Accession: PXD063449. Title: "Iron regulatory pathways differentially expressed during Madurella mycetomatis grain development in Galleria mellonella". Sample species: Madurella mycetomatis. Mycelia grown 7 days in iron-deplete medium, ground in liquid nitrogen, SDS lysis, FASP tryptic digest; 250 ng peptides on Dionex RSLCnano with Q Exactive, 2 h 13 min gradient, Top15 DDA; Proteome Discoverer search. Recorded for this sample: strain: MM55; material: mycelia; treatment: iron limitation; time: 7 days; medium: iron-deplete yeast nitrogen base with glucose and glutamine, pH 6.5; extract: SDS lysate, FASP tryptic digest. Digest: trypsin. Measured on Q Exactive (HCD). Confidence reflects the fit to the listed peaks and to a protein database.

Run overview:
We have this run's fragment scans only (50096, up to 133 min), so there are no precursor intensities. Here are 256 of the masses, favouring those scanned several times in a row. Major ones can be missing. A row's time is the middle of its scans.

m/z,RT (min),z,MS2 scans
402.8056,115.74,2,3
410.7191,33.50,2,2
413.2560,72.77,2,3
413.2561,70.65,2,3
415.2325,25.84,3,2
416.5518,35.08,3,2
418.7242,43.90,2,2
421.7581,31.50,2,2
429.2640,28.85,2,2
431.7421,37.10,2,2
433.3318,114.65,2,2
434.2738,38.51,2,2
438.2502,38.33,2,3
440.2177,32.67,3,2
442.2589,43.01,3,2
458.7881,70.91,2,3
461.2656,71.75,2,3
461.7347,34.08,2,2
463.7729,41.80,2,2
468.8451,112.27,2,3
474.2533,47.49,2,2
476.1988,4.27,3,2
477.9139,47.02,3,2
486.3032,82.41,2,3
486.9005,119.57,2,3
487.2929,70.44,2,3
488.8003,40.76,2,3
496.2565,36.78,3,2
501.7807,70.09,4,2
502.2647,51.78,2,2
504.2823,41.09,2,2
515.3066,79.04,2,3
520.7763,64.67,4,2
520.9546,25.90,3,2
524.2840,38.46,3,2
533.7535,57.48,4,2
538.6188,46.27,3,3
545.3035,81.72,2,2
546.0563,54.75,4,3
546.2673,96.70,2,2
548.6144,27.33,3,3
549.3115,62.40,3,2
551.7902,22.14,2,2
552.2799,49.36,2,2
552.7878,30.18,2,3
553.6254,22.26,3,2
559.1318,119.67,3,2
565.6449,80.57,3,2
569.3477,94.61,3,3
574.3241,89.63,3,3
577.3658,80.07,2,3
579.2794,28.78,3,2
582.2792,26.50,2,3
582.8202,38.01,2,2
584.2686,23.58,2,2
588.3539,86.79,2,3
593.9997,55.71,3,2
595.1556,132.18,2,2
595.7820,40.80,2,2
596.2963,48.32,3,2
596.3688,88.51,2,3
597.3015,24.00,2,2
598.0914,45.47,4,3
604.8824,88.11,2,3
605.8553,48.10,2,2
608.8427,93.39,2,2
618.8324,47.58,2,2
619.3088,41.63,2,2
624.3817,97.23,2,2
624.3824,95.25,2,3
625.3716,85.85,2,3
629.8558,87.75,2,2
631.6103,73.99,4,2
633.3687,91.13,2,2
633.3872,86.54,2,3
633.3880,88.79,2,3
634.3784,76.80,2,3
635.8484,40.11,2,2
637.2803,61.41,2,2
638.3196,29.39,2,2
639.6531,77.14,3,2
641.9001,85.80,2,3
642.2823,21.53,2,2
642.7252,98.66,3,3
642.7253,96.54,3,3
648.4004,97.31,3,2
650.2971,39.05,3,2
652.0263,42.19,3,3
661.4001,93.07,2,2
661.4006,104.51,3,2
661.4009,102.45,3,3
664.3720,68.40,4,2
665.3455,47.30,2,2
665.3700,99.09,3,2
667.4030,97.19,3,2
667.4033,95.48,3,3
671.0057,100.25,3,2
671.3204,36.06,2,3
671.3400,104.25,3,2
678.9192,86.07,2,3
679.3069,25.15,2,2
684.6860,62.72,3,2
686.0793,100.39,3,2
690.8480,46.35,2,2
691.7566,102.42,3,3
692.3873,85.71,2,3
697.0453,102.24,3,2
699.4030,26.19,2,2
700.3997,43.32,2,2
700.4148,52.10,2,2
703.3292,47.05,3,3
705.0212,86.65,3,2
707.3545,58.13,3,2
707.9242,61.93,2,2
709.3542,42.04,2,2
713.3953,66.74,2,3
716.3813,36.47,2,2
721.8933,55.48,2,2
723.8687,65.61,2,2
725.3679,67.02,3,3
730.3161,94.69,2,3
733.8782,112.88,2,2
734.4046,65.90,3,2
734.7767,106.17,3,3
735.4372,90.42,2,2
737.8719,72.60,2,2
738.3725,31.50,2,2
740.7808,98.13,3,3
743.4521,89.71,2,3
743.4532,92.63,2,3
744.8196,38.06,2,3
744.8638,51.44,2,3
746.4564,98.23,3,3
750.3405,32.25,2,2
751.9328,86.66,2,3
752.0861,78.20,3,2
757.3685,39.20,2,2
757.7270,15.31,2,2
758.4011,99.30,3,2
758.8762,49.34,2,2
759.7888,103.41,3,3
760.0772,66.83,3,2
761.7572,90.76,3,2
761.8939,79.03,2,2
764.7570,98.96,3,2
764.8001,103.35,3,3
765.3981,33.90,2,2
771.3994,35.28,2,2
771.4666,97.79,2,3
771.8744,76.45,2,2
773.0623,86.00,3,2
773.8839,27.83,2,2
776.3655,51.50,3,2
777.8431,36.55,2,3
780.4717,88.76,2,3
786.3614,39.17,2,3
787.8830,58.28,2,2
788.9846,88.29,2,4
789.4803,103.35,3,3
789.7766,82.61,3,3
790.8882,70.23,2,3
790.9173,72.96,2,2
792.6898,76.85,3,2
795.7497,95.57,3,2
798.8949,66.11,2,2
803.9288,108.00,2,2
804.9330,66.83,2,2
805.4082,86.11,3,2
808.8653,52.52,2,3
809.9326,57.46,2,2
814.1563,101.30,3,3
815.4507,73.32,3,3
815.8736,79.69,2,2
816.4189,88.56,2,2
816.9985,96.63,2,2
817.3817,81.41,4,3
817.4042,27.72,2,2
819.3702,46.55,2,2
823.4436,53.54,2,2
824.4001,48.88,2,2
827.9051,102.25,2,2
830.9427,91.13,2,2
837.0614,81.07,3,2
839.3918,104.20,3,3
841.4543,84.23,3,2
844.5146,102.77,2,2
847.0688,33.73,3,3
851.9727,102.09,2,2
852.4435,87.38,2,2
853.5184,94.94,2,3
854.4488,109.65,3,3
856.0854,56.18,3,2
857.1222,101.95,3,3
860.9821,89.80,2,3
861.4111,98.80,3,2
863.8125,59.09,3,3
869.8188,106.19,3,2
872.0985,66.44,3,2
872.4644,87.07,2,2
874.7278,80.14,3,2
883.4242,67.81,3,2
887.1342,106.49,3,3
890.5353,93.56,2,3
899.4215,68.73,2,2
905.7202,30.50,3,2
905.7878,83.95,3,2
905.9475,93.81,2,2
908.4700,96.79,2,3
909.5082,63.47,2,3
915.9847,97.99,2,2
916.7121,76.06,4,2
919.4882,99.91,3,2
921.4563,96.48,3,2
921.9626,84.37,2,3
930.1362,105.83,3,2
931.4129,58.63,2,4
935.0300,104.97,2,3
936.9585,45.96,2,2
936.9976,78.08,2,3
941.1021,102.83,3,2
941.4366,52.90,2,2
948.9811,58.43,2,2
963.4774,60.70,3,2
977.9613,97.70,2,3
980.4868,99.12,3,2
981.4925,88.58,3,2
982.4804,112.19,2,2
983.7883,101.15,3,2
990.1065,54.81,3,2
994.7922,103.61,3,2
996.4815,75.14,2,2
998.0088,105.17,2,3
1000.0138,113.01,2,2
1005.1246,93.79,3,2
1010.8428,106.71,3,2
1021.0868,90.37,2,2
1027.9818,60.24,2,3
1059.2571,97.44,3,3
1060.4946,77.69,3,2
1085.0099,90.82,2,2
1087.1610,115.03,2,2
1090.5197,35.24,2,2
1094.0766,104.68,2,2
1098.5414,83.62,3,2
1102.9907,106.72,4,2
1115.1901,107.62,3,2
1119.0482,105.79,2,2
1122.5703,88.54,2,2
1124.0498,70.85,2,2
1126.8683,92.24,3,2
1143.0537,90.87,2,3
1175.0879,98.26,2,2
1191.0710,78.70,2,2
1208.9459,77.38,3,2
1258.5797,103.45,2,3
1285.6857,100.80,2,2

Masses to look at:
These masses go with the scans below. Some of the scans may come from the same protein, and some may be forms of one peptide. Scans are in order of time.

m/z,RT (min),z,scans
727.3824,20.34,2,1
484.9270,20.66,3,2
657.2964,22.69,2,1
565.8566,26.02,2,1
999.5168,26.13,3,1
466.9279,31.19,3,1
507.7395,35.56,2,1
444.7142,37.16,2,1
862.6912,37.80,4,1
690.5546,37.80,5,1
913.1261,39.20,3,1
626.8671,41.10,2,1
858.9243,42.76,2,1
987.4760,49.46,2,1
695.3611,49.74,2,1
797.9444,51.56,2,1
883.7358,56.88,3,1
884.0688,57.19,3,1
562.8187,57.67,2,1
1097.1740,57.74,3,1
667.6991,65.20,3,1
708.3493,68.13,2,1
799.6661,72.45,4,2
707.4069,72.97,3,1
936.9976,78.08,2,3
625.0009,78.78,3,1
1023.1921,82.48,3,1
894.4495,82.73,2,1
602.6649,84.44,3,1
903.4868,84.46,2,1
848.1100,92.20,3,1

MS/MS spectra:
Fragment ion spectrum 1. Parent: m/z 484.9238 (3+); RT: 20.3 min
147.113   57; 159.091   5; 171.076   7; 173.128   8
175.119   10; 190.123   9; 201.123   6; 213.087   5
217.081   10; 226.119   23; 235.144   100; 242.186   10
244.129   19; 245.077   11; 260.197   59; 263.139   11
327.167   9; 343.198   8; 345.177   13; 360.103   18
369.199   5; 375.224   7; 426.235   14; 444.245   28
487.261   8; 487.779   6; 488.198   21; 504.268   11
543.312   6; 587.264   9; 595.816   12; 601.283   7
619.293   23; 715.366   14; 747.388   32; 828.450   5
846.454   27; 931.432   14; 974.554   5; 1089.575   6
Identified fragments: {"147.113": "y1 +K", "260.197": "y2 +L", "375.224": "y3 +D", "504.268": "y4 +E", "619.293": "y5 +D", "747.388": "y6 +K", "846.454": "y7 +V", "974.554": "y8 +K", "487.779": "y8²⁺", "1089.575": "y9 +D", "595.816": "y10²⁺ +T", "263.139": "b2 +YV", "242.186": "y2-H2O", "601.283": "y5-H2O", "828.450": "y7-H2O", "345.177": "b6-NH3²⁺", "235.144": "a2", "173.128": "internal VT-CO", "201.123": "internal VT", "217.081": "internal TD", "244.129": "internal DK", "245.077": "internal DE", "343.198": "internal DKV", "360.103": "internal DED", "444.245": "internal VTDK", "488.198": "internal KDED"}
Proposed peptide: YVTDKVKDEDLK
Match probability: 99%
Source protein: G3BP-like protein (MMYC01_209049, A0A175VQY0)

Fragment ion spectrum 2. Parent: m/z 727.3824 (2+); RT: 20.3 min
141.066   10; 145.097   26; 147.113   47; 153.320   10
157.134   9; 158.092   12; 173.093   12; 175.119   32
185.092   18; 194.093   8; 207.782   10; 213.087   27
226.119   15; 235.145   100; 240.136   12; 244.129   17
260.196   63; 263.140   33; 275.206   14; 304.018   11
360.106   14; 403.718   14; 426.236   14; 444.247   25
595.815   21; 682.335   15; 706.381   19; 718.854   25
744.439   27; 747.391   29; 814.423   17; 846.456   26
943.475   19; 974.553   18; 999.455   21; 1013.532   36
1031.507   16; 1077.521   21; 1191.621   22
Identified fragments: {"147.113": "y1 +K", "260.196": "y2 +L", "747.391": "y6", "846.456": "y7 +V", "974.553": "y8 +K", "595.815": "y10²⁺ +TD", "263.140": "b2 +YV", "706.381": "b6", "235.145": "a2", "244.129": "internal DK", "360.106": "internal DED", "444.247": "internal VTDK"}
Proposed peptide: YVTDKVKDEDLK with an M+1 precursor
Match probability: 99%
Source protein: G3BP-like protein (MMYC01_209049, A0A175VQY0)

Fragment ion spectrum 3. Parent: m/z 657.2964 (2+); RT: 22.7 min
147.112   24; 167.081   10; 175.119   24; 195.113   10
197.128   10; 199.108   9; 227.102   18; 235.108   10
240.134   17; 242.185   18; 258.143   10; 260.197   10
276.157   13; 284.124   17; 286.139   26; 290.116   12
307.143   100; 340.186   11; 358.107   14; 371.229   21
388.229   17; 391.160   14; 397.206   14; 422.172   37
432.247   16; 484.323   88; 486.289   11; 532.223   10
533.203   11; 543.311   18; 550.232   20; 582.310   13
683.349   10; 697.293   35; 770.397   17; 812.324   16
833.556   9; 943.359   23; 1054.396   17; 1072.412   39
Identified fragments: {"147.112": "y1 +K", "307.143": "y2 +C(+57.02)", "422.172": "y3 +D", "550.232": "y4 +Q", "697.293": "y5 +F", "812.324": "y6 +D", "943.359": "y7 +M", "1072.412": "y8 +E", "242.185": "b2 +IK", "371.229": "b3 +E", "290.116": "y2-NH3", "532.223": "y4-H2O", "533.203": "y4-NH3", "1054.396": "y8-H2O", "240.134": "internal KE-H2O", "258.143": "internal KE", "391.160": "internal DFQ"}
Proposed peptide: IKEMDFQDC(+57.02)K
Match probability: 99%
Source protein: G3BP-like protein (MMYC01_209049, A0A175VQY0)

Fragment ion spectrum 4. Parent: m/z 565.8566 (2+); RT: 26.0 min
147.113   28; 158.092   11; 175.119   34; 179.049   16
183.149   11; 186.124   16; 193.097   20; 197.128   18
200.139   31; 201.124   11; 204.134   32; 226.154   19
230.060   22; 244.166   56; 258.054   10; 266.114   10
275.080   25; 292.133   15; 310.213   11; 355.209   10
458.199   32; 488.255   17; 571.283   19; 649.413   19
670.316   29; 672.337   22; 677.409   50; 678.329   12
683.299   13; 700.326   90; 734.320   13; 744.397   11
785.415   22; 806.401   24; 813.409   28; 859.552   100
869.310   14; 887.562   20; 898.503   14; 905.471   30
Identified fragments: {"147.113": "y1 +K", "244.166": "y2 +P", "677.409": "b7", "887.562": "b9 +PI", "226.154": "y2-H2O", "649.413": "a7", "859.552": "a9"}
Proposed peptide: GAPRPVVPIPK
Match probability: 50%
Source protein: G3BP-like protein (MMYC01_209049, A0A175VQY0), if the peptide is right

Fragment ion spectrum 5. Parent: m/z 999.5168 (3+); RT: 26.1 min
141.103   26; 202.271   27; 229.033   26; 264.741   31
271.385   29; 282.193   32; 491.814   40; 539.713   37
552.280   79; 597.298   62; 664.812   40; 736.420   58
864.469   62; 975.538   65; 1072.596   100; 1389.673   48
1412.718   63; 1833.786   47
Identified fragments: {"736.420": "y8", "975.538": "y11 +PAA", "1072.596": "y12 +P", "1412.718": "y15 +PEN", "864.469": "b9", "141.103": "a2", "552.280": "internal PPTQQ", "597.298": "internal PAATQQ"}
Proposed peptide: APVPAATQQPAPPTQQPENPPAAAHAAAPAK with an M+1 precursor
Match probability: 60%
Source protein: G3BP-like protein (MMYC01_209049, A0A175VQY0), if the peptide is right

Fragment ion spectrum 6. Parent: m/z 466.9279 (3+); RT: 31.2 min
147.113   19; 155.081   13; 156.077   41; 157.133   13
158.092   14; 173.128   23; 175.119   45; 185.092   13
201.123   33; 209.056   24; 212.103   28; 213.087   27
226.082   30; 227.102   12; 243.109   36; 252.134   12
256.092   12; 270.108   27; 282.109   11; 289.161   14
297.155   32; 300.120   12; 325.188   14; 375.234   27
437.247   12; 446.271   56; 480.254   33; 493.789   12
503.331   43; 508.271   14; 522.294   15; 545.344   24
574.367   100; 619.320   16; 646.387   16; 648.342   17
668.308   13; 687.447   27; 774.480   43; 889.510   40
Identified fragments: {"147.113": "y1 +K", "503.331": "y4 +SLR", "574.367": "y5 +A", "687.447": "y6 +L", "774.480": "y7 +S", "889.510": "y8 +D", "493.789": "y9²⁺ +P", "522.294": "y10²⁺ +G", "243.109": "b2 +NQ", "226.082": "b2-NH3", "270.108": "internal GPD", "282.109": "internal PDS-H2O", "300.120": "internal PDS"}
Proposed peptide: NQLGPDSLASLRK
Match probability: 99%
Source protein: Nascent polypeptide-associated complex subunit beta (MMYC01_203961, A0A175W7H7)

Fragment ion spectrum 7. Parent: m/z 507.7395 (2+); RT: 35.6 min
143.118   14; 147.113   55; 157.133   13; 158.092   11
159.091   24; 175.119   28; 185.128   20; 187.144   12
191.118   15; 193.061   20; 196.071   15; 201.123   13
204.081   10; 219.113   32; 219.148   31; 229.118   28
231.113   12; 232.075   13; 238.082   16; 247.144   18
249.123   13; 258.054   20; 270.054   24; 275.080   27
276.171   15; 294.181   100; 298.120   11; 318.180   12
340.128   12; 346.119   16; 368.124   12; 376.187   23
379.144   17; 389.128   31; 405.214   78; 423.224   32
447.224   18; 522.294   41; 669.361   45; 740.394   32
Identified fragments: {"147.113": "y1 +K", "294.181": "y2 +F", "423.224": "y3 +E", "522.294": "y4 +V", "669.361": "y5 +F", "740.394": "y6 +A", "275.080": "b2 +NC(+57.02)", "346.119": "b3 +A", "276.171": "y2-H2O", "405.214": "y3-H2O", "258.054": "b2-NH3", "191.118": "internal AF-CO", "201.123": "internal VE-CO", "204.081": "internal C(+57.02)A-CO", "219.113": "internal AF", "219.148": "internal FV-CO", "229.118": "internal VE", "232.075": "internal C(+57.02)A", "247.144": "internal FV", "318.180": "internal AFV", "376.187": "internal FVE", "379.144": "internal C(+57.02)AF", "447.224": "internal AFVE"}
Proposed peptide: NC(+57.02)AFVEFK
Match probability: 99%
Source protein: G3BP-like protein (MMYC01_209049, A0A175VQY0)

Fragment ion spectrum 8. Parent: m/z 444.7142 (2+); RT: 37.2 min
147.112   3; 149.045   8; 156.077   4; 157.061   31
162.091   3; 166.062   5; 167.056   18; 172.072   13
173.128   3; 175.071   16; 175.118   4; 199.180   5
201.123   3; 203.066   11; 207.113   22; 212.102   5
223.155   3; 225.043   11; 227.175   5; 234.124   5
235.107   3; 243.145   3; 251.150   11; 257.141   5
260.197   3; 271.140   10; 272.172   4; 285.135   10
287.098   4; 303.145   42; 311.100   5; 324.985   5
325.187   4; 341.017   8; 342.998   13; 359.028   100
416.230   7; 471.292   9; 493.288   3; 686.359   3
Identified fragments: {"303.145": "y2 +HF", "416.230": "y3 +I", "686.359": "y6 +GNV", "203.066": "b2 +SD", "285.135": "y2-H2O", "175.071": "a2"}
Proposed peptide: SDGNVIHF
Match probability: 35%
Source protein: Nascent polypeptide-associated complex subunit beta (MMYC01_203961, A0A175W7H7), if the peptide is right

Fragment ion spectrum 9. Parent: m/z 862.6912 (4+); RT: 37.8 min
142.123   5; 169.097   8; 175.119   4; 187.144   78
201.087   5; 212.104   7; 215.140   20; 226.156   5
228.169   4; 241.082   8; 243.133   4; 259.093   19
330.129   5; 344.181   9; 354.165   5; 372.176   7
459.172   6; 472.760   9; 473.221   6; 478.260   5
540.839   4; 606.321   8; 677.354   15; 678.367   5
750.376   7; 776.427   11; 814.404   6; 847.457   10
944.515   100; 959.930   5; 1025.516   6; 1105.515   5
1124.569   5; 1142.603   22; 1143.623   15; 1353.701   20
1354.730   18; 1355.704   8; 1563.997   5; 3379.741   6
Identified fragments: {"175.119": "y1 +R", "478.260": "y4 +TTT", "606.321": "y5 +Q", "677.354": "y6 +A", "776.427": "y7 +V", "847.457": "y8 +A", "944.515": "y9 +P", "472.760": "y9²⁺", "1142.603": "y11 +PT", "1353.701": "y13 +PN", "215.140": "b2 +TI", "344.181": "b3 +E", "473.221": "b4 +E", "187.144": "a2", "169.097": "internal PA", "201.087": "internal AE", "212.104": "internal PN", "226.156": "internal KP", "228.169": "internal VK", "241.082": "internal EE-H2O", "243.133": "internal IE", "259.093": "internal EE", "330.129": "internal AEE", "354.165": "internal IEE-H2O", "372.176": "internal IEE", "459.172": "internal AEEE"}
Proposed peptide: TIEEIAEEEVKKPEEPKDPNPTPAVAQTTTR
Match probability: 90%
Source protein: G3BP-like protein (MMYC01_209049, A0A175VQY0)

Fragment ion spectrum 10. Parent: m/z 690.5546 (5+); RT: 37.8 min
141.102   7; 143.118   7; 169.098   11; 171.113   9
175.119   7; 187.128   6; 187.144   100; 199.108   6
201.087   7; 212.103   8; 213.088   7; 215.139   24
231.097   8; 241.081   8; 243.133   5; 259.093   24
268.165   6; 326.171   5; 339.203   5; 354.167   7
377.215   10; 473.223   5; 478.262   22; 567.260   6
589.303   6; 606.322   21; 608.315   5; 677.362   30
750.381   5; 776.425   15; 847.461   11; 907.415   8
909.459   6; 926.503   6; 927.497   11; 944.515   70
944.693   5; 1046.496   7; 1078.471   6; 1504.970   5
Identified fragments: {"175.119": "y1 +R", "377.215": "y3 +TT", "478.262": "y4 +T", "606.322": "y5 +Q", "677.362": "y6 +A", "776.425": "y7 +V", "847.461": "y8 +A", "944.515": "y9 +P", "608.315": "y17³⁺", "215.139": "b2 +TI", "473.223": "b4 +EE", "926.503": "y9-H2O", "927.497": "y9-NH3", "326.171": "b3-H2O", "187.144": "a2", "141.102": "internal PA-CO", "143.118": "internal AV-CO", "169.098": "internal PA", "171.113": "internal AV", "199.108": "internal PT", "201.087": "internal AE", "212.103": "internal PN", "213.088": "internal DP", "231.097": "internal EE-CO", "241.081": "internal EE-H2O", "243.133": "internal IE", "259.093": "internal EE", "268.165": "internal PAV", "339.203": "internal PAVA"}
Proposed peptide: TIEEIAEEEVKKPEEPKDPNPTPAVAQTTTR with an M+1 precursor
Match probability: 80%
Other candidates: TIEEIAEEEVKKPEEPKDPN(+0.98)PTPAVAQTTTR (confidence 10%)
Source protein: G3BP-like protein (MMYC01_209049, A0A175VQY0)

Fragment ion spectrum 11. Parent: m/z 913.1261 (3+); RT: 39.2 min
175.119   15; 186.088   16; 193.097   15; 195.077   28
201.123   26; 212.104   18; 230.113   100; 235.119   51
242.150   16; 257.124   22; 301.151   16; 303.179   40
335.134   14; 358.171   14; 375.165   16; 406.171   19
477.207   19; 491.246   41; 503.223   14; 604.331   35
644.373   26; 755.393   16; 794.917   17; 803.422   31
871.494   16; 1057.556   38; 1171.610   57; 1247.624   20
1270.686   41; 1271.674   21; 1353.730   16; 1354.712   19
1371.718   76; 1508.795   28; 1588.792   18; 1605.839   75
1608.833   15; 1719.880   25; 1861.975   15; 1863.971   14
Identified fragments: {"175.119": "y1 +R", "303.179": "y2 +Q", "644.373": "y5 +LVE", "871.494": "y7 +NI", "1057.556": "y9 +GE", "1171.610": "y10 +N", "1270.686": "y11 +V", "1371.718": "y12 +T", "1508.795": "y13 +H", "1605.839": "y14 +P", "803.422": "y14²⁺", "1719.880": "y15 +N", "1861.975": "y17 +AA", "230.113": "b2 +TQ", "301.151": "b3 +A", "358.171": "b4 +G", "1353.730": "y12-H2O", "1354.712": "y12-NH3", "1588.792": "y14-NH3", "794.917": "y14-NH3²⁺", "212.104": "b2-H2O", "503.223": "b5-H2O", "186.088": "internal NA", "201.123": "internal TV", "235.119": "internal PH", "242.150": "internal AAV", "257.124": "internal QAG", "335.134": "internal GYN", "406.171": "internal AGYN"}
Proposed peptide: TQAGYNAAVAANPHTVNGENILVEQR
Match probability: 99%
Source protein: G3BP-like protein (MMYC01_209049, A0A175VQY0)

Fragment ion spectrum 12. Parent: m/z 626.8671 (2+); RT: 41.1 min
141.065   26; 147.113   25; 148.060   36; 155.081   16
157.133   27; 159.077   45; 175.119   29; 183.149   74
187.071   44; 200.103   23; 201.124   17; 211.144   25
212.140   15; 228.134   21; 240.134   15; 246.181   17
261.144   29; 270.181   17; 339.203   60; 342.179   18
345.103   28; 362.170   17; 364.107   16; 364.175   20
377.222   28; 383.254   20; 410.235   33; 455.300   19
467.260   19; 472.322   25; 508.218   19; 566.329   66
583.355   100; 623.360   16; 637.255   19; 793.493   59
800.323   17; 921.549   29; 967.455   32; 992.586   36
Identified fragments: {"148.060": "y1 +E", "261.144": "y2 +I", "455.300": "b4", "583.355": "b5 +Q", "793.493": "b7 +PI", "921.549": "b8 +Q", "992.586": "b9 +A", "339.203": "b3-NH3", "566.329": "b5-NH3", "342.179": "internal NVQ", "467.260": "internal QPIQ"}
Proposed peptide: KLNVQPIQAIE
Match probability: 99%
Source protein: Nascent polypeptide-associated complex subunit beta (MMYC01_203961, A0A175W7H7)

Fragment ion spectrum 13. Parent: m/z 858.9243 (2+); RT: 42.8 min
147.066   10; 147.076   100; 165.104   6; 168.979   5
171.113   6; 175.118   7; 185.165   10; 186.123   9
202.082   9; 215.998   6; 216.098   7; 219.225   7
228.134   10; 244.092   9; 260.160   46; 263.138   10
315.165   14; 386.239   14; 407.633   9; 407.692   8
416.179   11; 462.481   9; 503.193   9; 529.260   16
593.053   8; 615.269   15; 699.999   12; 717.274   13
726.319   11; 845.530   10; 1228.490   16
Identified fragments: {"147.076": "y1 +Q", "260.160": "y2 +I", "315.165": "b3 +ISN", "529.260": "b5 +VD", "1228.490": "b12-NH3", "202.082": "internal SN", "216.098": "internal SQ", "228.134": "internal NI", "244.092": "internal DQ", "416.179": "internal SNVD"}
Proposed peptide: ISNVDSQGSDQNIVIQ
Match probability: 85%
Source protein: G3BP-like protein (MMYC01_209049, A0A175VQY0)

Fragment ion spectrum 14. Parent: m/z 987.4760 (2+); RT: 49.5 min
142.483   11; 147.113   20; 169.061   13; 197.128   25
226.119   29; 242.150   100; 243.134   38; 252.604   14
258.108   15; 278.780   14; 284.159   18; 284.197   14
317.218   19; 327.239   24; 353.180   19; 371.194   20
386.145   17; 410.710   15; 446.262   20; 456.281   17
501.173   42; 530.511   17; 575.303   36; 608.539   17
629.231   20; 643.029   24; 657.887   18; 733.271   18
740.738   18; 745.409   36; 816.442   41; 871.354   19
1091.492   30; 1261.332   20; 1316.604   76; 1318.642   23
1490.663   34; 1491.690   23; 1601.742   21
Identified fragments: {"147.113": "y1 +K", "317.218": "y3 +AV", "446.262": "y4 +E", "575.303": "y5 +E", "745.409": "y7 +GL", "816.442": "y8 +A", "1091.492": "y10 +C(+57.02)D", "1316.604": "y12 +PQ", "1490.663": "y14 +SS", "242.150": "b3 +AGL", "226.119": "internal PQ", "243.134": "internal LE", "284.197": "internal GLL", "371.194": "internal AGLE", "501.173": "internal PQC(+57.02)D", "629.231": "internal PQC(+57.02)DAG"}
Proposed peptide: AGLLESSPQC(+57.02)DAGLEEAVK
Match probability: 98%
Source protein: IST1 protein (MMYC01_200117, A0A150ASM7)

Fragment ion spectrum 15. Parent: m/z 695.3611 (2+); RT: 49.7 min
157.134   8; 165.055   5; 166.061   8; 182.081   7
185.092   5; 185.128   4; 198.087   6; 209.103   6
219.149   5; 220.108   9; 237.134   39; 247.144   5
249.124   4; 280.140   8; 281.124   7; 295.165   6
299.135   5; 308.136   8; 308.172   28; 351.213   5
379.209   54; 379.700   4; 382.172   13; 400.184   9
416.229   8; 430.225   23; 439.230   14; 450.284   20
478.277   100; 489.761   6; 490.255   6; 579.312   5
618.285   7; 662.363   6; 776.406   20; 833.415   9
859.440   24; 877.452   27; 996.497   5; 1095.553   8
Identified fragments: {"182.081": "y1 +Y", "295.165": "y2 +I", "237.134": "b2 +VH", "308.172": "b3 +A", "379.209": "b4 +A", "478.277": "b5 +V", "662.363": "b7 +PS", "776.406": "b8 +N", "877.452": "b9 +T", "439.230": "b9²⁺", "1095.553": "b11 +FA", "379.700": "b8-H2O²⁺", "859.440": "b9-H2O", "430.225": "b9-H2O²⁺", "351.213": "a4", "450.284": "a5", "157.134": "internal AI-CO", "185.092": "internal PS", "185.128": "internal AI", "209.103": "internal HA", "249.124": "internal TF", "280.140": "internal HAA", "281.124": "internal PSN-H2O", "299.135": "internal PSN", "400.184": "internal PSNT", "618.285": "internal PSNTFA"}
Proposed peptide: VHAAVPSNTFAIY
Match probability: 99%
Source protein: Nascent polypeptide-associated complex subunit beta (MMYC01_203961, A0A175W7H7)

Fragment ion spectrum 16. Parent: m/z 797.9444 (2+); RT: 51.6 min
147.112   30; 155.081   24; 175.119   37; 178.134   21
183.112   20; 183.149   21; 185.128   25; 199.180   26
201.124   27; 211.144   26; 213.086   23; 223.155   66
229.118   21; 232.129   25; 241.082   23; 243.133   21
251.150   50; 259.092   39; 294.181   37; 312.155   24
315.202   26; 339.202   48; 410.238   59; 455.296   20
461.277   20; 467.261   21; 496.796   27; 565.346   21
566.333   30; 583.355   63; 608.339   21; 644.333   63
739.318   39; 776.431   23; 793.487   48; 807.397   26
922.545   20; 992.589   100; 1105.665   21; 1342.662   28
Relative to scan 12, this peptide measures about 342.15 Da heavier. Recurring here: scan 12's b4, b5, b7 and b9.
Identified fragments: {"232.129": "y2 +VN", "455.296": "b4", "583.355": "b5 +Q", "793.487": "b7 +PI", "461.277": "b8²⁺ +Q", "992.589": "b9 +A", "496.796": "b9²⁺", "1105.665": "b10 +I", "339.202": "b3-NH3", "565.346": "b5-H2O", "566.333": "b5-NH3", "410.238": "internal PIQA", "467.261": "internal QPIQ"}
Proposed peptide: KLNVQPIQAIEEVN
Match probability: 99%
Source protein: Nascent polypeptide-associated complex subunit beta (MMYC01_203961, A0A175W7H7)

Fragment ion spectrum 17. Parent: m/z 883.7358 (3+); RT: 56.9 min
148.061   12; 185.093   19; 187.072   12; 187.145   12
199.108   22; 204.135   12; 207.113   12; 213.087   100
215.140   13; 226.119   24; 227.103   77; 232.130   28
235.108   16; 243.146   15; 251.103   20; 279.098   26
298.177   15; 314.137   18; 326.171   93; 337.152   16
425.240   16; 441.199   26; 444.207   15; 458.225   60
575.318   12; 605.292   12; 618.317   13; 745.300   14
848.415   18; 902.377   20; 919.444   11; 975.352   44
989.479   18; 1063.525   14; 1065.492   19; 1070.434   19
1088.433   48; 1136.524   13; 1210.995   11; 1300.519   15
Identified fragments: {"148.061": "y1 +E", "618.317": "y5", "1065.492": "y9", "1136.524": "y10 +A", "187.072": "b2 +GE", "444.207": "b4 +KE", "745.300": "b7 +ADD", "975.352": "b9 +DD", "1088.433": "b10 +I", "1300.519": "b12 +PD", "1070.434": "b10-H2O", "326.171": "internal DIP", "425.240": "internal PDLV", "441.199": "internal DDIP", "458.225": "internal EKEA"}
Proposed peptide: GEKEADDDDIPDLVAGENFENKVE with an M+1 precursor
Match probability: 90%
Source protein: Nascent polypeptide-associated complex subunit beta (MMYC01_203961, A0A175W7H7)

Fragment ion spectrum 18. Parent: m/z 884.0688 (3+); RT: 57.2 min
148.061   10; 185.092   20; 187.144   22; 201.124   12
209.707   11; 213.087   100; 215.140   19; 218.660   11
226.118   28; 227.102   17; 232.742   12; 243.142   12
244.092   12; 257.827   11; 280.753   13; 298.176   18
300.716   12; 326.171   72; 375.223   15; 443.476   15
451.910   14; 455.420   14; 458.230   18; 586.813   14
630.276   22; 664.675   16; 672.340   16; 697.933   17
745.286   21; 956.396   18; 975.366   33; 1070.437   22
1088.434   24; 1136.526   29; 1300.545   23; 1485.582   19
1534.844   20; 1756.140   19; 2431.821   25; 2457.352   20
Identified fragments: {"148.061": "y1 +E", "375.223": "y3 +KV", "1136.526": "y10", "630.276": "b6", "745.286": "b7 +D", "975.366": "b9 +DD", "1088.434": "b10 +I", "1070.437": "b10-H2O", "326.171": "internal DIP"}
Proposed peptide: GEKEADDDDIPDLVAGENFENKVE with an M+2 precursor
Match probability: 90%
Source protein: Nascent polypeptide-associated complex subunit beta (MMYC01_203961, A0A175W7H7)

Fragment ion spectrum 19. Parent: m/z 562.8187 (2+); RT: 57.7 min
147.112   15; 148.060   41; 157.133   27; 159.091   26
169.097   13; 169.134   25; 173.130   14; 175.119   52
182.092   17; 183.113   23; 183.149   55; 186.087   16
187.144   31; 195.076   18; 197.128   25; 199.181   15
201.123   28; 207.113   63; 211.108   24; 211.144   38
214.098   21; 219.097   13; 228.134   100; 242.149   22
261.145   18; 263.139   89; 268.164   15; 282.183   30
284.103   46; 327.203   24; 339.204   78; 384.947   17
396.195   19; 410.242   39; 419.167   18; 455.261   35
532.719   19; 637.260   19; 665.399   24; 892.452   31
Compared with scan 12, this peptide measures about 128.10 Da lighter. The peaks in common include that scan's y1 and y2. Shifted by that mass: that scan's b4 to 327.203 (b3 here), b5 to 455.261 (b4 here), b7 to 665.399 (b6 here).
Identified fragments: {"148.060": "y1 +E", "261.145": "y2 +I", "228.134": "b2 +LN", "327.203": "b3 +V", "455.261": "b4 +Q", "665.399": "b6 +PI", "211.108": "b2-NH3", "339.204": "internal QPI", "410.242": "internal PIQA"}
Proposed peptide: LNVQPIQAIE
Match probability: 99%
Source protein: Nascent polypeptide-associated complex subunit beta (MMYC01_203961, A0A175W7H7)

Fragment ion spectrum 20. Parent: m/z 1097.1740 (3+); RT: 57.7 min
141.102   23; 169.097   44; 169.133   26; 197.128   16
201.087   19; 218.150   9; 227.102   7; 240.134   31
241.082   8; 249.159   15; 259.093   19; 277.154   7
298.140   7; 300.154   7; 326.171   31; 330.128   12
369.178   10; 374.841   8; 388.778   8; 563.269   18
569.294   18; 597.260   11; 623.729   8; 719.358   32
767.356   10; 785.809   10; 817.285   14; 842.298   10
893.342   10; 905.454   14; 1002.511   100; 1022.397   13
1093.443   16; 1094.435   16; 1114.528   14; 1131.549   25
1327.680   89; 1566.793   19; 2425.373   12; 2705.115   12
Identified fragments: {"218.150": "y2 +AK", "563.269": "y5 +ESE", "719.358": "y7 +GV", "905.454": "y9 +SV", "1002.511": "y10 +P", "1131.549": "y11 +E", "1327.680": "y13 +PV", "1566.793": "y16 +PAA", "277.154": "b2 +YI", "893.342": "b7", "1022.397": "b8 +E", "1093.443": "b9 +A", "1114.528": "y11-NH3", "249.159": "a2", "141.102": "internal PA-CO", "169.097": "internal PA", "169.133": "internal PV-CO", "197.128": "internal PV", "201.087": "internal EA", "227.102": "internal EP", "240.134": "internal PAA", "241.082": "internal EE-H2O", "259.093": "internal EE", "298.140": "internal AEP", "300.154": "internal EAV", "326.171": "internal PVE", "330.128": "internal EEA", "369.178": "internal AAEP", "569.294": "internal PSVGVE"}
Proposed peptide: YIDEDQEEAVEEAAEPAAPVEPSVGVESEAK with an M+2 precursor
Match probability: 90%
Source protein: G3BP-like protein (MMYC01_209049, A0A175VQY0)

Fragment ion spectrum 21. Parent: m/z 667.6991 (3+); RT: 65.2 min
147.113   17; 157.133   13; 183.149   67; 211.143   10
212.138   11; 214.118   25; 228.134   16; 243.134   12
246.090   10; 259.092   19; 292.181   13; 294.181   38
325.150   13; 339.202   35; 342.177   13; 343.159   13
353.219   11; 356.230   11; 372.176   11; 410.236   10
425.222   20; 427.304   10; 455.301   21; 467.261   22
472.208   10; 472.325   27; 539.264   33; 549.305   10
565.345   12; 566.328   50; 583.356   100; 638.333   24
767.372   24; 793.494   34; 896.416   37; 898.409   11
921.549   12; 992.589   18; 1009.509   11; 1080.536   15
Compared with scan 16, the neutral mass is about 406.20 Da heavier. Shared peaks include scan 16's b4, b5, b7 and b9. Shifted by that mass: scan 16's y2 to 638.333 (y5 here).
Identified fragments: {"147.113": "y1 +K", "294.181": "y2 +F", "425.222": "y3 +M", "539.264": "y4 +N", "638.333": "y5 +V", "767.372": "y6 +E", "896.416": "y7 +E", "1009.509": "y8 +I", "1080.536": "y9 +A", "356.230": "b3 +KLN", "455.301": "b4 +V", "583.356": "b5 +Q", "292.181": "b5²⁺", "793.494": "b7 +PI", "921.549": "b8 +Q", "992.589": "b9 +A", "339.202": "b3-NH3", "565.345": "b5-H2O", "566.328": "b5-NH3", "427.304": "a4", "183.149": "internal PI-CO", "211.143": "internal PI", "214.118": "internal NV", "228.134": "internal LN", "243.134": "internal IE", "246.090": "internal NM", "259.092": "internal EE", "325.150": "internal EVN-H2O", "342.177": "internal NVQ", "343.159": "internal EVN", "372.176": "internal IEE", "410.236": "internal PIQA", "467.261": "internal QPIQ"}
Proposed peptide: KLNVQPIQAIEEVNMFK
Match probability: 99%
Source protein: Nascent polypeptide-associated complex subunit beta (MMYC01_203961, A0A175W7H7)

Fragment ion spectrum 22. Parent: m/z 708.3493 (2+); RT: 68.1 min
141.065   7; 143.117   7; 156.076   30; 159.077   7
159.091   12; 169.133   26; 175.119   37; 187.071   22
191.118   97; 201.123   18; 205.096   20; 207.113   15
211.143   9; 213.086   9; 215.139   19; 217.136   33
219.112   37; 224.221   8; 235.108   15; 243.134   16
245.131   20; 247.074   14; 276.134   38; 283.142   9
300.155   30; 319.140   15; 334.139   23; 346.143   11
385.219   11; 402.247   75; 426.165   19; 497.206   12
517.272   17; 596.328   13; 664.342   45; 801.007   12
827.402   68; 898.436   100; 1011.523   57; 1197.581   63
Identified fragments: {"175.119": "y1 +R", "402.247": "y3 +IN", "517.272": "y4 +D", "664.342": "y5 +F", "827.402": "y6 +Y", "898.436": "y7 +A", "1011.523": "y8 +L", "1197.581": "y10 +GE", "219.112": "b2 +AF", "276.134": "b3 +G", "385.219": "y3-NH3", "191.118": "a2", "159.077": "internal GE-CO", "187.071": "internal GE", "205.096": "internal FG", "207.113": "internal AY-CO", "215.139": "internal EL-CO", "235.108": "internal AY", "243.134": "internal EL", "300.155": "internal GEL", "334.139": "internal FGE", "426.165": "internal YFD", "497.206": "internal AYFD"}
Proposed peptide: AFGELAYFDINR
Match probability: 99%
Source protein: G3BP-like protein (MMYC01_209049, A0A175VQY0)

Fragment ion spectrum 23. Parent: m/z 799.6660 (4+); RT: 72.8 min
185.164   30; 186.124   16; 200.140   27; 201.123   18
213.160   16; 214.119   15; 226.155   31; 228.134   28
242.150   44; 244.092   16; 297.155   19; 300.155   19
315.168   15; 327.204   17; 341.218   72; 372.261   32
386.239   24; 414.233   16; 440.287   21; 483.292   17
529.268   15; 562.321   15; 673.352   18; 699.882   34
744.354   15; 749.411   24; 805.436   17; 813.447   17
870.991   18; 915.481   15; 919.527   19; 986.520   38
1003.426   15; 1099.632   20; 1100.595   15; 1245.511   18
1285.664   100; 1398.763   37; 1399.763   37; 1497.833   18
Identified fragments: {"372.261": "y3 +PKK", "673.352": "y6 +GDE", "915.481": "y8 +NK", "986.520": "y9 +A", "1099.632": "y10 +I", "1285.664": "y12 +GE", "1398.763": "y13 +I", "699.882": "y13²⁺", "1497.833": "y14 +V", "749.411": "y14²⁺", "813.447": "y15²⁺ +Q", "919.527": "y17²⁺ +VI", "201.123": "b2 +IS", "315.168": "b3 +N", "414.233": "b4 +V", "529.268": "b5 +D", "744.354": "b7 +SQ", "1003.426": "b10 +GSD", "1245.511": "b12 +QN", "483.292": "y4-H2O", "242.150": "y4-H2O²⁺", "300.155": "y5-NH3²⁺", "297.155": "b3-H2O", "386.239": "a4", "185.164": "internal IV-CO", "186.124": "internal KG", "200.140": "internal NI-CO", "213.160": "internal IV", "214.119": "internal NV", "226.155": "internal PK", "228.134": "internal NI", "244.092": "internal DQ", "327.204": "internal NIV", "341.218": "internal VIQ", "440.287": "internal NIVI", "1399.763": "y13 isotope"}
Proposed peptide: ISNVDSQGSDQNIVIQVIGEIANKGDEPKK
Match probability: 99%
Source protein: G3BP-like protein (MMYC01_209049, A0A175VQY0)

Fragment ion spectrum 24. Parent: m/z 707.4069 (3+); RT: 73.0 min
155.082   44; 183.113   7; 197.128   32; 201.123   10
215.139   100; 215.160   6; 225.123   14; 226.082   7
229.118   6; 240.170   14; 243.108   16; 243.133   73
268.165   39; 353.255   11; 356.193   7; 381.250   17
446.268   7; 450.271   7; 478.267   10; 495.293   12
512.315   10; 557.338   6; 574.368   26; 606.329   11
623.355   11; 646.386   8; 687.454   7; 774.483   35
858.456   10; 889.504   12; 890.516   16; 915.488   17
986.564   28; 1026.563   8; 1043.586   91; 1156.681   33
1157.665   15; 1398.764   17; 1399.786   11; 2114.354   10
Relative to scan 6, the neutral mass is about 721.44 Da heavier. Recurring here: that scan's y5, y6, y7 and y8.
Identified fragments: {"574.368": "y5", "687.454": "y6 +L", "774.483": "y7 +S", "889.504": "y8 +D", "986.564": "y9 +P", "1043.586": "y10 +G", "1156.681": "y11 +L", "1398.764": "y13 +NQ", "243.133": "b2 +EL", "557.338": "y5-NH3", "1026.563": "y10-NH3", "225.123": "b2-H2O", "478.267": "b5-H2O", "215.139": "a2", "155.082": "internal PG", "183.113": "internal SL-H2O", "197.128": "internal VP", "201.123": "internal SL", "243.108": "internal NQ", "268.165": "internal PGI", "356.193": "internal LNQ", "381.250": "internal PGIL", "495.293": "internal PGILN", "623.355": "internal PGILNQ"}
Proposed peptide: ELVPGILNQLGPDSLASLRK
Match probability: 90%
Source protein: Nascent polypeptide-associated complex subunit beta (MMYC01_203961, A0A175W7H7)

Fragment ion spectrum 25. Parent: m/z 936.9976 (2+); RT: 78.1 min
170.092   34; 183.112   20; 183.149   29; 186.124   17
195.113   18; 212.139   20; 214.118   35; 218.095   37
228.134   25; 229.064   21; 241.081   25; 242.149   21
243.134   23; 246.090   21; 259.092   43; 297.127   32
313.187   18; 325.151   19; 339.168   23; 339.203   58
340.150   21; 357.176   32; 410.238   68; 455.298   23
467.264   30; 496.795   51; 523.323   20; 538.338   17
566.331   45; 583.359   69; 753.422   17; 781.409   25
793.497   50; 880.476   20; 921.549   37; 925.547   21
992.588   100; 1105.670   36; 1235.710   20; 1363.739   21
Against scan 21, the neutral mass is about 128.09 Da lighter. Recurring here: that scan's b4, b5, b7, b8 and b9. Shifted by that mass: scan 21's y3 to 297.127 (y2 here).
Identified fragments: {"297.127": "y2 +MF", "455.298": "b4", "583.359": "b5 +Q", "793.497": "b7 +PI", "921.549": "b8 +Q", "992.588": "b9 +A", "496.795": "b9²⁺", "1105.670": "b10 +I", "1363.739": "b12 +EE", "339.203": "b3-NH3", "566.331": "b5-NH3", "186.124": "internal NV-CO", "214.118": "internal NV", "218.095": "internal NM-CO", "228.134": "internal LN", "241.081": "internal EE-H2O", "242.149": "internal IQ", "243.134": "internal IE", "246.090": "internal NM", "259.092": "internal EE", "313.187": "internal IQA", "410.238": "internal PIQA", "467.264": "internal QPIQ", "523.323": "internal PIQAI"}
Proposed peptide: KLNVQPIQAIEEVNMF
Match probability: 99%
Source protein: Nascent polypeptide-associated complex subunit beta (MMYC01_203961, A0A175W7H7)

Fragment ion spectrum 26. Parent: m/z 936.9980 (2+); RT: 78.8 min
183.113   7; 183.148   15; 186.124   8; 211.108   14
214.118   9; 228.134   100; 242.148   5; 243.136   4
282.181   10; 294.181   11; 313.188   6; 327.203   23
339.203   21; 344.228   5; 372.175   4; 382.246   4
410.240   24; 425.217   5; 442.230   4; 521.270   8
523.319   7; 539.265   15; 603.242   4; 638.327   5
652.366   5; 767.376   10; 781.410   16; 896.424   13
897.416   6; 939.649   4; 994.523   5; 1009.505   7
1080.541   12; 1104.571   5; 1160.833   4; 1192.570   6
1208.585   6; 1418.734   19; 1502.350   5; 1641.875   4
Against scan 21, the neutral mass is about 128.09 Da lighter. The peaks in common include scan 21's y2, y3, y4, y5, y6, y7, y8 and y9. Moved by the same mass: that scan's b3 to 228.134 (b2 here), b4 to 327.203 (b3 here).
Identified fragments: {"294.181": "y2 +FK", "425.217": "y3 +M", "539.265": "y4 +N", "638.327": "y5 +V", "767.376": "y6 +E", "896.424": "y7 +E", "1009.505": "y8 +I", "1080.541": "y9 +A", "1208.585": "y10 +Q", "1418.734": "y12 +PI", "228.134": "b2 +LN", "327.203": "b3 +V", "211.108": "b2-NH3", "186.124": "internal NV-CO", "214.118": "internal NV", "242.148": "internal IQ", "243.136": "internal IE", "313.188": "internal IQA", "339.203": "internal QPI", "372.175": "internal IEE", "410.240": "internal PIQA", "442.230": "internal QAIE", "652.366": "internal PIQAIE"}
Proposed peptide: LNVQPIQAIEEVNMFK
Match probability: 99%
Source protein: Nascent polypeptide-associated complex subunit beta (MMYC01_203961, A0A175W7H7)

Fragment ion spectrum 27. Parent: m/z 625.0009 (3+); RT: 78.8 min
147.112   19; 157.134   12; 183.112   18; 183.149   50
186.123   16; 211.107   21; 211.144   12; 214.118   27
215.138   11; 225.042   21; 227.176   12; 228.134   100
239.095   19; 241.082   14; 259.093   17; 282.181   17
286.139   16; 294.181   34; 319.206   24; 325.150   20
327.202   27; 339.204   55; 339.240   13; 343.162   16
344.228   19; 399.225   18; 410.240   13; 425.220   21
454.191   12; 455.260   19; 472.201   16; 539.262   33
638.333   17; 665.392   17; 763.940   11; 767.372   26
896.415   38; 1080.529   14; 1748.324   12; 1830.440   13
Same neutral mass as scan 26, in a different charge state and at about the same time. Recurring here: scan 26's b3, y2, y3, y4, y5, y6, y7 and y9.
Identified fragments: {"147.112": "y1 +K", "294.181": "y2 +F", "425.220": "y3 +M", "539.262": "y4 +N", "638.333": "y5 +V", "767.372": "y6 +E", "896.415": "y7 +E", "1080.529": "y9 +AI", "228.134": "b2 +LN", "327.202": "b3 +V", "455.260": "b4 +Q", "665.392": "b6 +PI", "211.107": "b2-NH3", "183.149": "internal PI-CO", "186.123": "internal NV-CO", "211.144": "internal PI", "214.118": "internal NV", "241.082": "internal EE-H2O", "259.093": "internal EE", "325.150": "internal EVN-H2O", "339.204": "internal QPI", "343.162": "internal EVN", "410.240": "internal PIQA", "472.201": "internal EEVN"}
Proposed peptide: LNVQPIQAIEEVNMFK
Match probability: 99%
Source protein: Nascent polypeptide-associated complex subunit beta (MMYC01_203961, A0A175W7H7)

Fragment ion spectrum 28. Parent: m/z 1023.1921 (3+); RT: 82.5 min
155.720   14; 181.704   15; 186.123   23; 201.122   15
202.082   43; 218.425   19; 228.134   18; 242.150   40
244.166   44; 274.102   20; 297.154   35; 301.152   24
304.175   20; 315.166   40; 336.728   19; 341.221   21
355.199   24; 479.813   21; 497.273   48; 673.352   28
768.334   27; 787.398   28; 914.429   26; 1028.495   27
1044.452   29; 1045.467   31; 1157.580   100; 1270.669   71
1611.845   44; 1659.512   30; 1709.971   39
Against scan 23, the neutral mass is about 128.08 Da lighter. The peaks in common include that scan's b2 and b3. Moved by the same mass: scan 23's y8 to 787.398 (y7 here), y12 to 1157.580 (y11 here), y13 to 1270.669 (y12 here).
Identified fragments: {"244.166": "y2 +PK", "673.352": "y6", "787.398": "y7 +N", "1157.580": "y11", "1270.669": "y12 +I", "1709.971": "y16", "201.122": "b2 +IS", "315.166": "b3 +N", "355.199": "y3-H2O", "297.154": "b3-H2O", "186.123": "internal KG", "202.082": "internal SN", "228.134": "internal NI", "242.150": "internal IQ", "301.152": "internal SNV", "341.221": "internal VIQ"}
Proposed peptide: ISNVDSQGSDQNIVIQVIGEIANKGDEPK
Match probability: 90%
Source protein: G3BP-like protein (MMYC01_209049, A0A175VQY0)

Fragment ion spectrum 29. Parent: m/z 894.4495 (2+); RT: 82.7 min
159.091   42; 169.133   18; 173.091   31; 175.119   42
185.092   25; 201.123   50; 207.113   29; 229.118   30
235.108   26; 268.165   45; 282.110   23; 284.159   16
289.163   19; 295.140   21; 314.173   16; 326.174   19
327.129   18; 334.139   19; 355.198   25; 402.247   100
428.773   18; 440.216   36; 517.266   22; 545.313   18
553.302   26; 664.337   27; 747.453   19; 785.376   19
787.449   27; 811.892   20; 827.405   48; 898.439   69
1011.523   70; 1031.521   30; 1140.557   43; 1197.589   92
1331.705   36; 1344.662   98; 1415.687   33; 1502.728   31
Against scan 22, the neutral mass is about 372.20 Da heavier. Recurring here: scan 22's y1, y3, y4, y5, y6, y7, y8 and y10.
Identified fragments: {"175.119": "y1 +R", "289.163": "y2 +N", "402.247": "y3 +I", "517.266": "y4 +D", "664.337": "y5 +F", "827.405": "y6 +Y", "898.439": "y7 +A", "1011.523": "y8 +L", "1140.557": "y9 +E", "1197.589": "y10 +G", "1344.662": "y11 +F", "1415.687": "y12 +A", "1502.728": "y13 +S", "173.091": "b2 +AT", "268.165": "b3-H2O", "355.198": "b4-H2O", "201.123": "internal LS", "207.113": "internal AY-CO", "229.118": "internal DI", "235.108": "internal AY", "314.173": "internal ELA", "334.139": "internal FGE"}
Proposed peptide: ATLSAFGELAYFDINR
Match probability: 99%
Source protein: G3BP-like protein (MMYC01_209049, A0A175VQY0)

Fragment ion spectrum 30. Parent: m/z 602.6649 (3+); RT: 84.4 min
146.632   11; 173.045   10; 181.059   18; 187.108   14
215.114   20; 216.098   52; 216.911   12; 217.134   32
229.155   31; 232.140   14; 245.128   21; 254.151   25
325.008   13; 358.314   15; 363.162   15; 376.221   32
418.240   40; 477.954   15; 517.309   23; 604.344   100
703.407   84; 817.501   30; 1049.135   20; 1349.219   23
Identified fragments: {"232.140": "y2 +GR", "418.240": "y4 +SV", "517.309": "y5 +V", "604.344": "y6 +S", "703.407": "y7 +V", "216.098": "b2 +SQ", "363.162": "b3 +F", "215.114": "y2-NH3", "187.108": "internal VS"}
Proposed peptide: SQFVSGLEAAIVSVSVGR
Match probability: 90%
Source protein: G3BP-like protein (MMYC01_209049, A0A175VQY0)

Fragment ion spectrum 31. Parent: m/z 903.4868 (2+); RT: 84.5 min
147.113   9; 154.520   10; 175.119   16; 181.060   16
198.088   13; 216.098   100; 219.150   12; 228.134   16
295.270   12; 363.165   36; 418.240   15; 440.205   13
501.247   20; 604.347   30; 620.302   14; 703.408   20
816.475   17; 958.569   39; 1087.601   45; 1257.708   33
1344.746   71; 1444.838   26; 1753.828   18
The same neutral mass as scan 30, at another charge and at about the same time. Shared peaks include that scan's b2, b3, y4, y6 and y7.
Identified fragments: {"175.119": "y1 +R", "418.240": "y4 +SVG", "604.347": "y6 +SV", "703.408": "y7 +V", "958.569": "y10 +AAI", "1087.601": "y11 +E", "1257.708": "y13 +GL", "1344.746": "y14 +S", "216.098": "b2 +SQ", "363.165": "b3 +F", "198.088": "b2-H2O"}
Proposed peptide: SQFVSGLEAAIVSVSVGR
Match probability: 99%
Source protein: G3BP-like protein (MMYC01_209049, A0A175VQY0)

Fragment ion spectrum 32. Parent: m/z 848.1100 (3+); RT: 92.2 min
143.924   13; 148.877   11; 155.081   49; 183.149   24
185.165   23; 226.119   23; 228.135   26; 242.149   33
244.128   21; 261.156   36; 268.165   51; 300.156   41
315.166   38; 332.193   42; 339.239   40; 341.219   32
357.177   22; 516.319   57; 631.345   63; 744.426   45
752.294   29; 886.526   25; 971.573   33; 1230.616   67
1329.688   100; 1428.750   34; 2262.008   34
Identified fragments: {"261.156": "y2 +NK", "332.193": "y3 +A", "631.345": "y6 +GEI", "744.426": "y7 +I", "315.166": "b3 +ISN", "244.128": "y2-NH3", "300.156": "internal IGE", "341.219": "internal VIQ"}
Proposed peptide: ISNVDSQGSDQNIVIQVIGEIANK with an M+1 precursor
Match probability: 60%
Source protein: G3BP-like protein (MMYC01_209049, A0A175VQY0), if the peptide is right

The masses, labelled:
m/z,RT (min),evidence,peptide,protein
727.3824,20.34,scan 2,YVTDKVKDEDLK with an M+1 precursor,G3BP-like protein (A0A175VQY0)
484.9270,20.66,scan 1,YVTDKVKDEDLK,G3BP-like protein (A0A175VQY0)
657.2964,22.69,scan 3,IKEMDFQDC(+57.02)K,G3BP-like protein (A0A175VQY0)
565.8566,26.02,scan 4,GAPRPVVPIPK (only a guess),"G3BP-like protein (A0A175VQY0), if the peptide is right"
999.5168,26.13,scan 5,APVPAATQQPAPPTQQPENPPAAAHAAAPAK with an M+1 precursor (uncertain),"G3BP-like protein (A0A175VQY0), if the peptide is right"
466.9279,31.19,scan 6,NQLGPDSLASLRK,Nascent polypeptide-associated complex subunit beta (A0A175W7H7)
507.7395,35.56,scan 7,NC(+57.02)AFVEFK,G3BP-like protein (A0A175VQY0)
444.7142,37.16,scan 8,SDGNVIHF (only a guess),"Nascent polypeptide-associated complex subunit beta (A0A175W7H7), if the peptide is right"
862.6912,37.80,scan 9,TIEEIAEEEVKKPEEPKDPNPTPAVAQTTTR,G3BP-like protein (A0A175VQY0)
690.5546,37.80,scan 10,TIEEIAEEEVKKPEEPKDPNPTPAVAQTTTR with an M+1 precursor (uncertain),G3BP-like protein (A0A175VQY0)
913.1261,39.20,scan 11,TQAGYNAAVAANPHTVNGENILVEQR,G3BP-like protein (A0A175VQY0)
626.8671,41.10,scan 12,KLNVQPIQAIE,Nascent polypeptide-associated complex subunit beta (A0A175W7H7)
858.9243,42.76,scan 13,ISNVDSQGSDQNIVIQ,G3BP-like protein (A0A175VQY0)
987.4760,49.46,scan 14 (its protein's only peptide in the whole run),AGLLESSPQC(+57.02)DAGLEEAVK,IST1 protein (A0A150ASM7) (rests on one peptide)
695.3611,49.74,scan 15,VHAAVPSNTFAIY,Nascent polypeptide-associated complex subunit beta (A0A175W7H7)
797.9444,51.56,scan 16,KLNVQPIQAIEEVN,Nascent polypeptide-associated complex subunit beta (A0A175W7H7)
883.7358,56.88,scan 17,GEKEADDDDIPDLVAGENFENKVE with an M+1 precursor,Nascent polypeptide-associated complex subunit beta (A0A175W7H7)
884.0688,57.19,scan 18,GEKEADDDDIPDLVAGENFENKVE with an M+2 precursor,Nascent polypeptide-associated complex subunit beta (A0A175W7H7)
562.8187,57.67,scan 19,LNVQPIQAIE,Nascent polypeptide-associated complex subunit beta (A0A175W7H7)
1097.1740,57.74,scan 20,YIDEDQEEAVEEAAEPAAPVEPSVGVESEAK with an M+2 precursor,G3BP-like protein (A0A175VQY0)
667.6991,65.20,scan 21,KLNVQPIQAIEEVNMFK,Nascent polypeptide-associated complex subunit beta (A0A175W7H7)
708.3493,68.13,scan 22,AFGELAYFDINR,G3BP-like protein (A0A175VQY0)
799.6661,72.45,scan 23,ISNVDSQGSDQNIVIQVIGEIANKGDEPKK,G3BP-like protein (A0A175VQY0)
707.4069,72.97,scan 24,ELVPGILNQLGPDSLASLRK,Nascent polypeptide-associated complex subunit beta (A0A175W7H7)
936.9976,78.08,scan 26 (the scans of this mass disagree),LNVQPIQAIEEVNMFK,Nascent polypeptide-associated complex subunit beta (A0A175W7H7)
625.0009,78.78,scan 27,LNVQPIQAIEEVNMFK,Nascent polypeptide-associated complex subunit beta (A0A175W7H7)
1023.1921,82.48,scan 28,ISNVDSQGSDQNIVIQVIGEIANKGDEPK,G3BP-like protein (A0A175VQY0)
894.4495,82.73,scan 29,ATLSAFGELAYFDINR,G3BP-like protein (A0A175VQY0)
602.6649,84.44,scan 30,SQFVSGLEAAIVSVSVGR,G3BP-like protein (A0A175VQY0)
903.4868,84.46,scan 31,SQFVSGLEAAIVSVSVGR,G3BP-like protein (A0A175VQY0)
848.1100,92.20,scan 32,ISNVDSQGSDQNIVIQVIGEIANK with an M+1 precursor (uncertain),"G3BP-like protein (A0A175VQY0), if the peptide is right"

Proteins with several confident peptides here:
- Scans 1, 2, 3, 7, 9, 10, 11, 13, 20, 22, 23, 28, 29, 30 and 31: 12 peptides of G3BP-like protein (MMYC01_209049, A0A175VQY0). These scans cover residues 64-81, 88-97, 100-129, 152-182, 250-280, 396-423 and 426-459 of its 523 residues. Scans 4, 5 and 32 may belong here too.
- Scans 6, 12, 15, 16, 17, 18, 19, 21, 24, 25, 26 and 27: 10 peptides of Nascent polypeptide-associated complex subunit beta (MMYC01_203961, A0A175W7H7). These scans cover residues 48-64, 77-89, 99-118 and 129-152 of its 152 residues. Scan 8 may belong here too.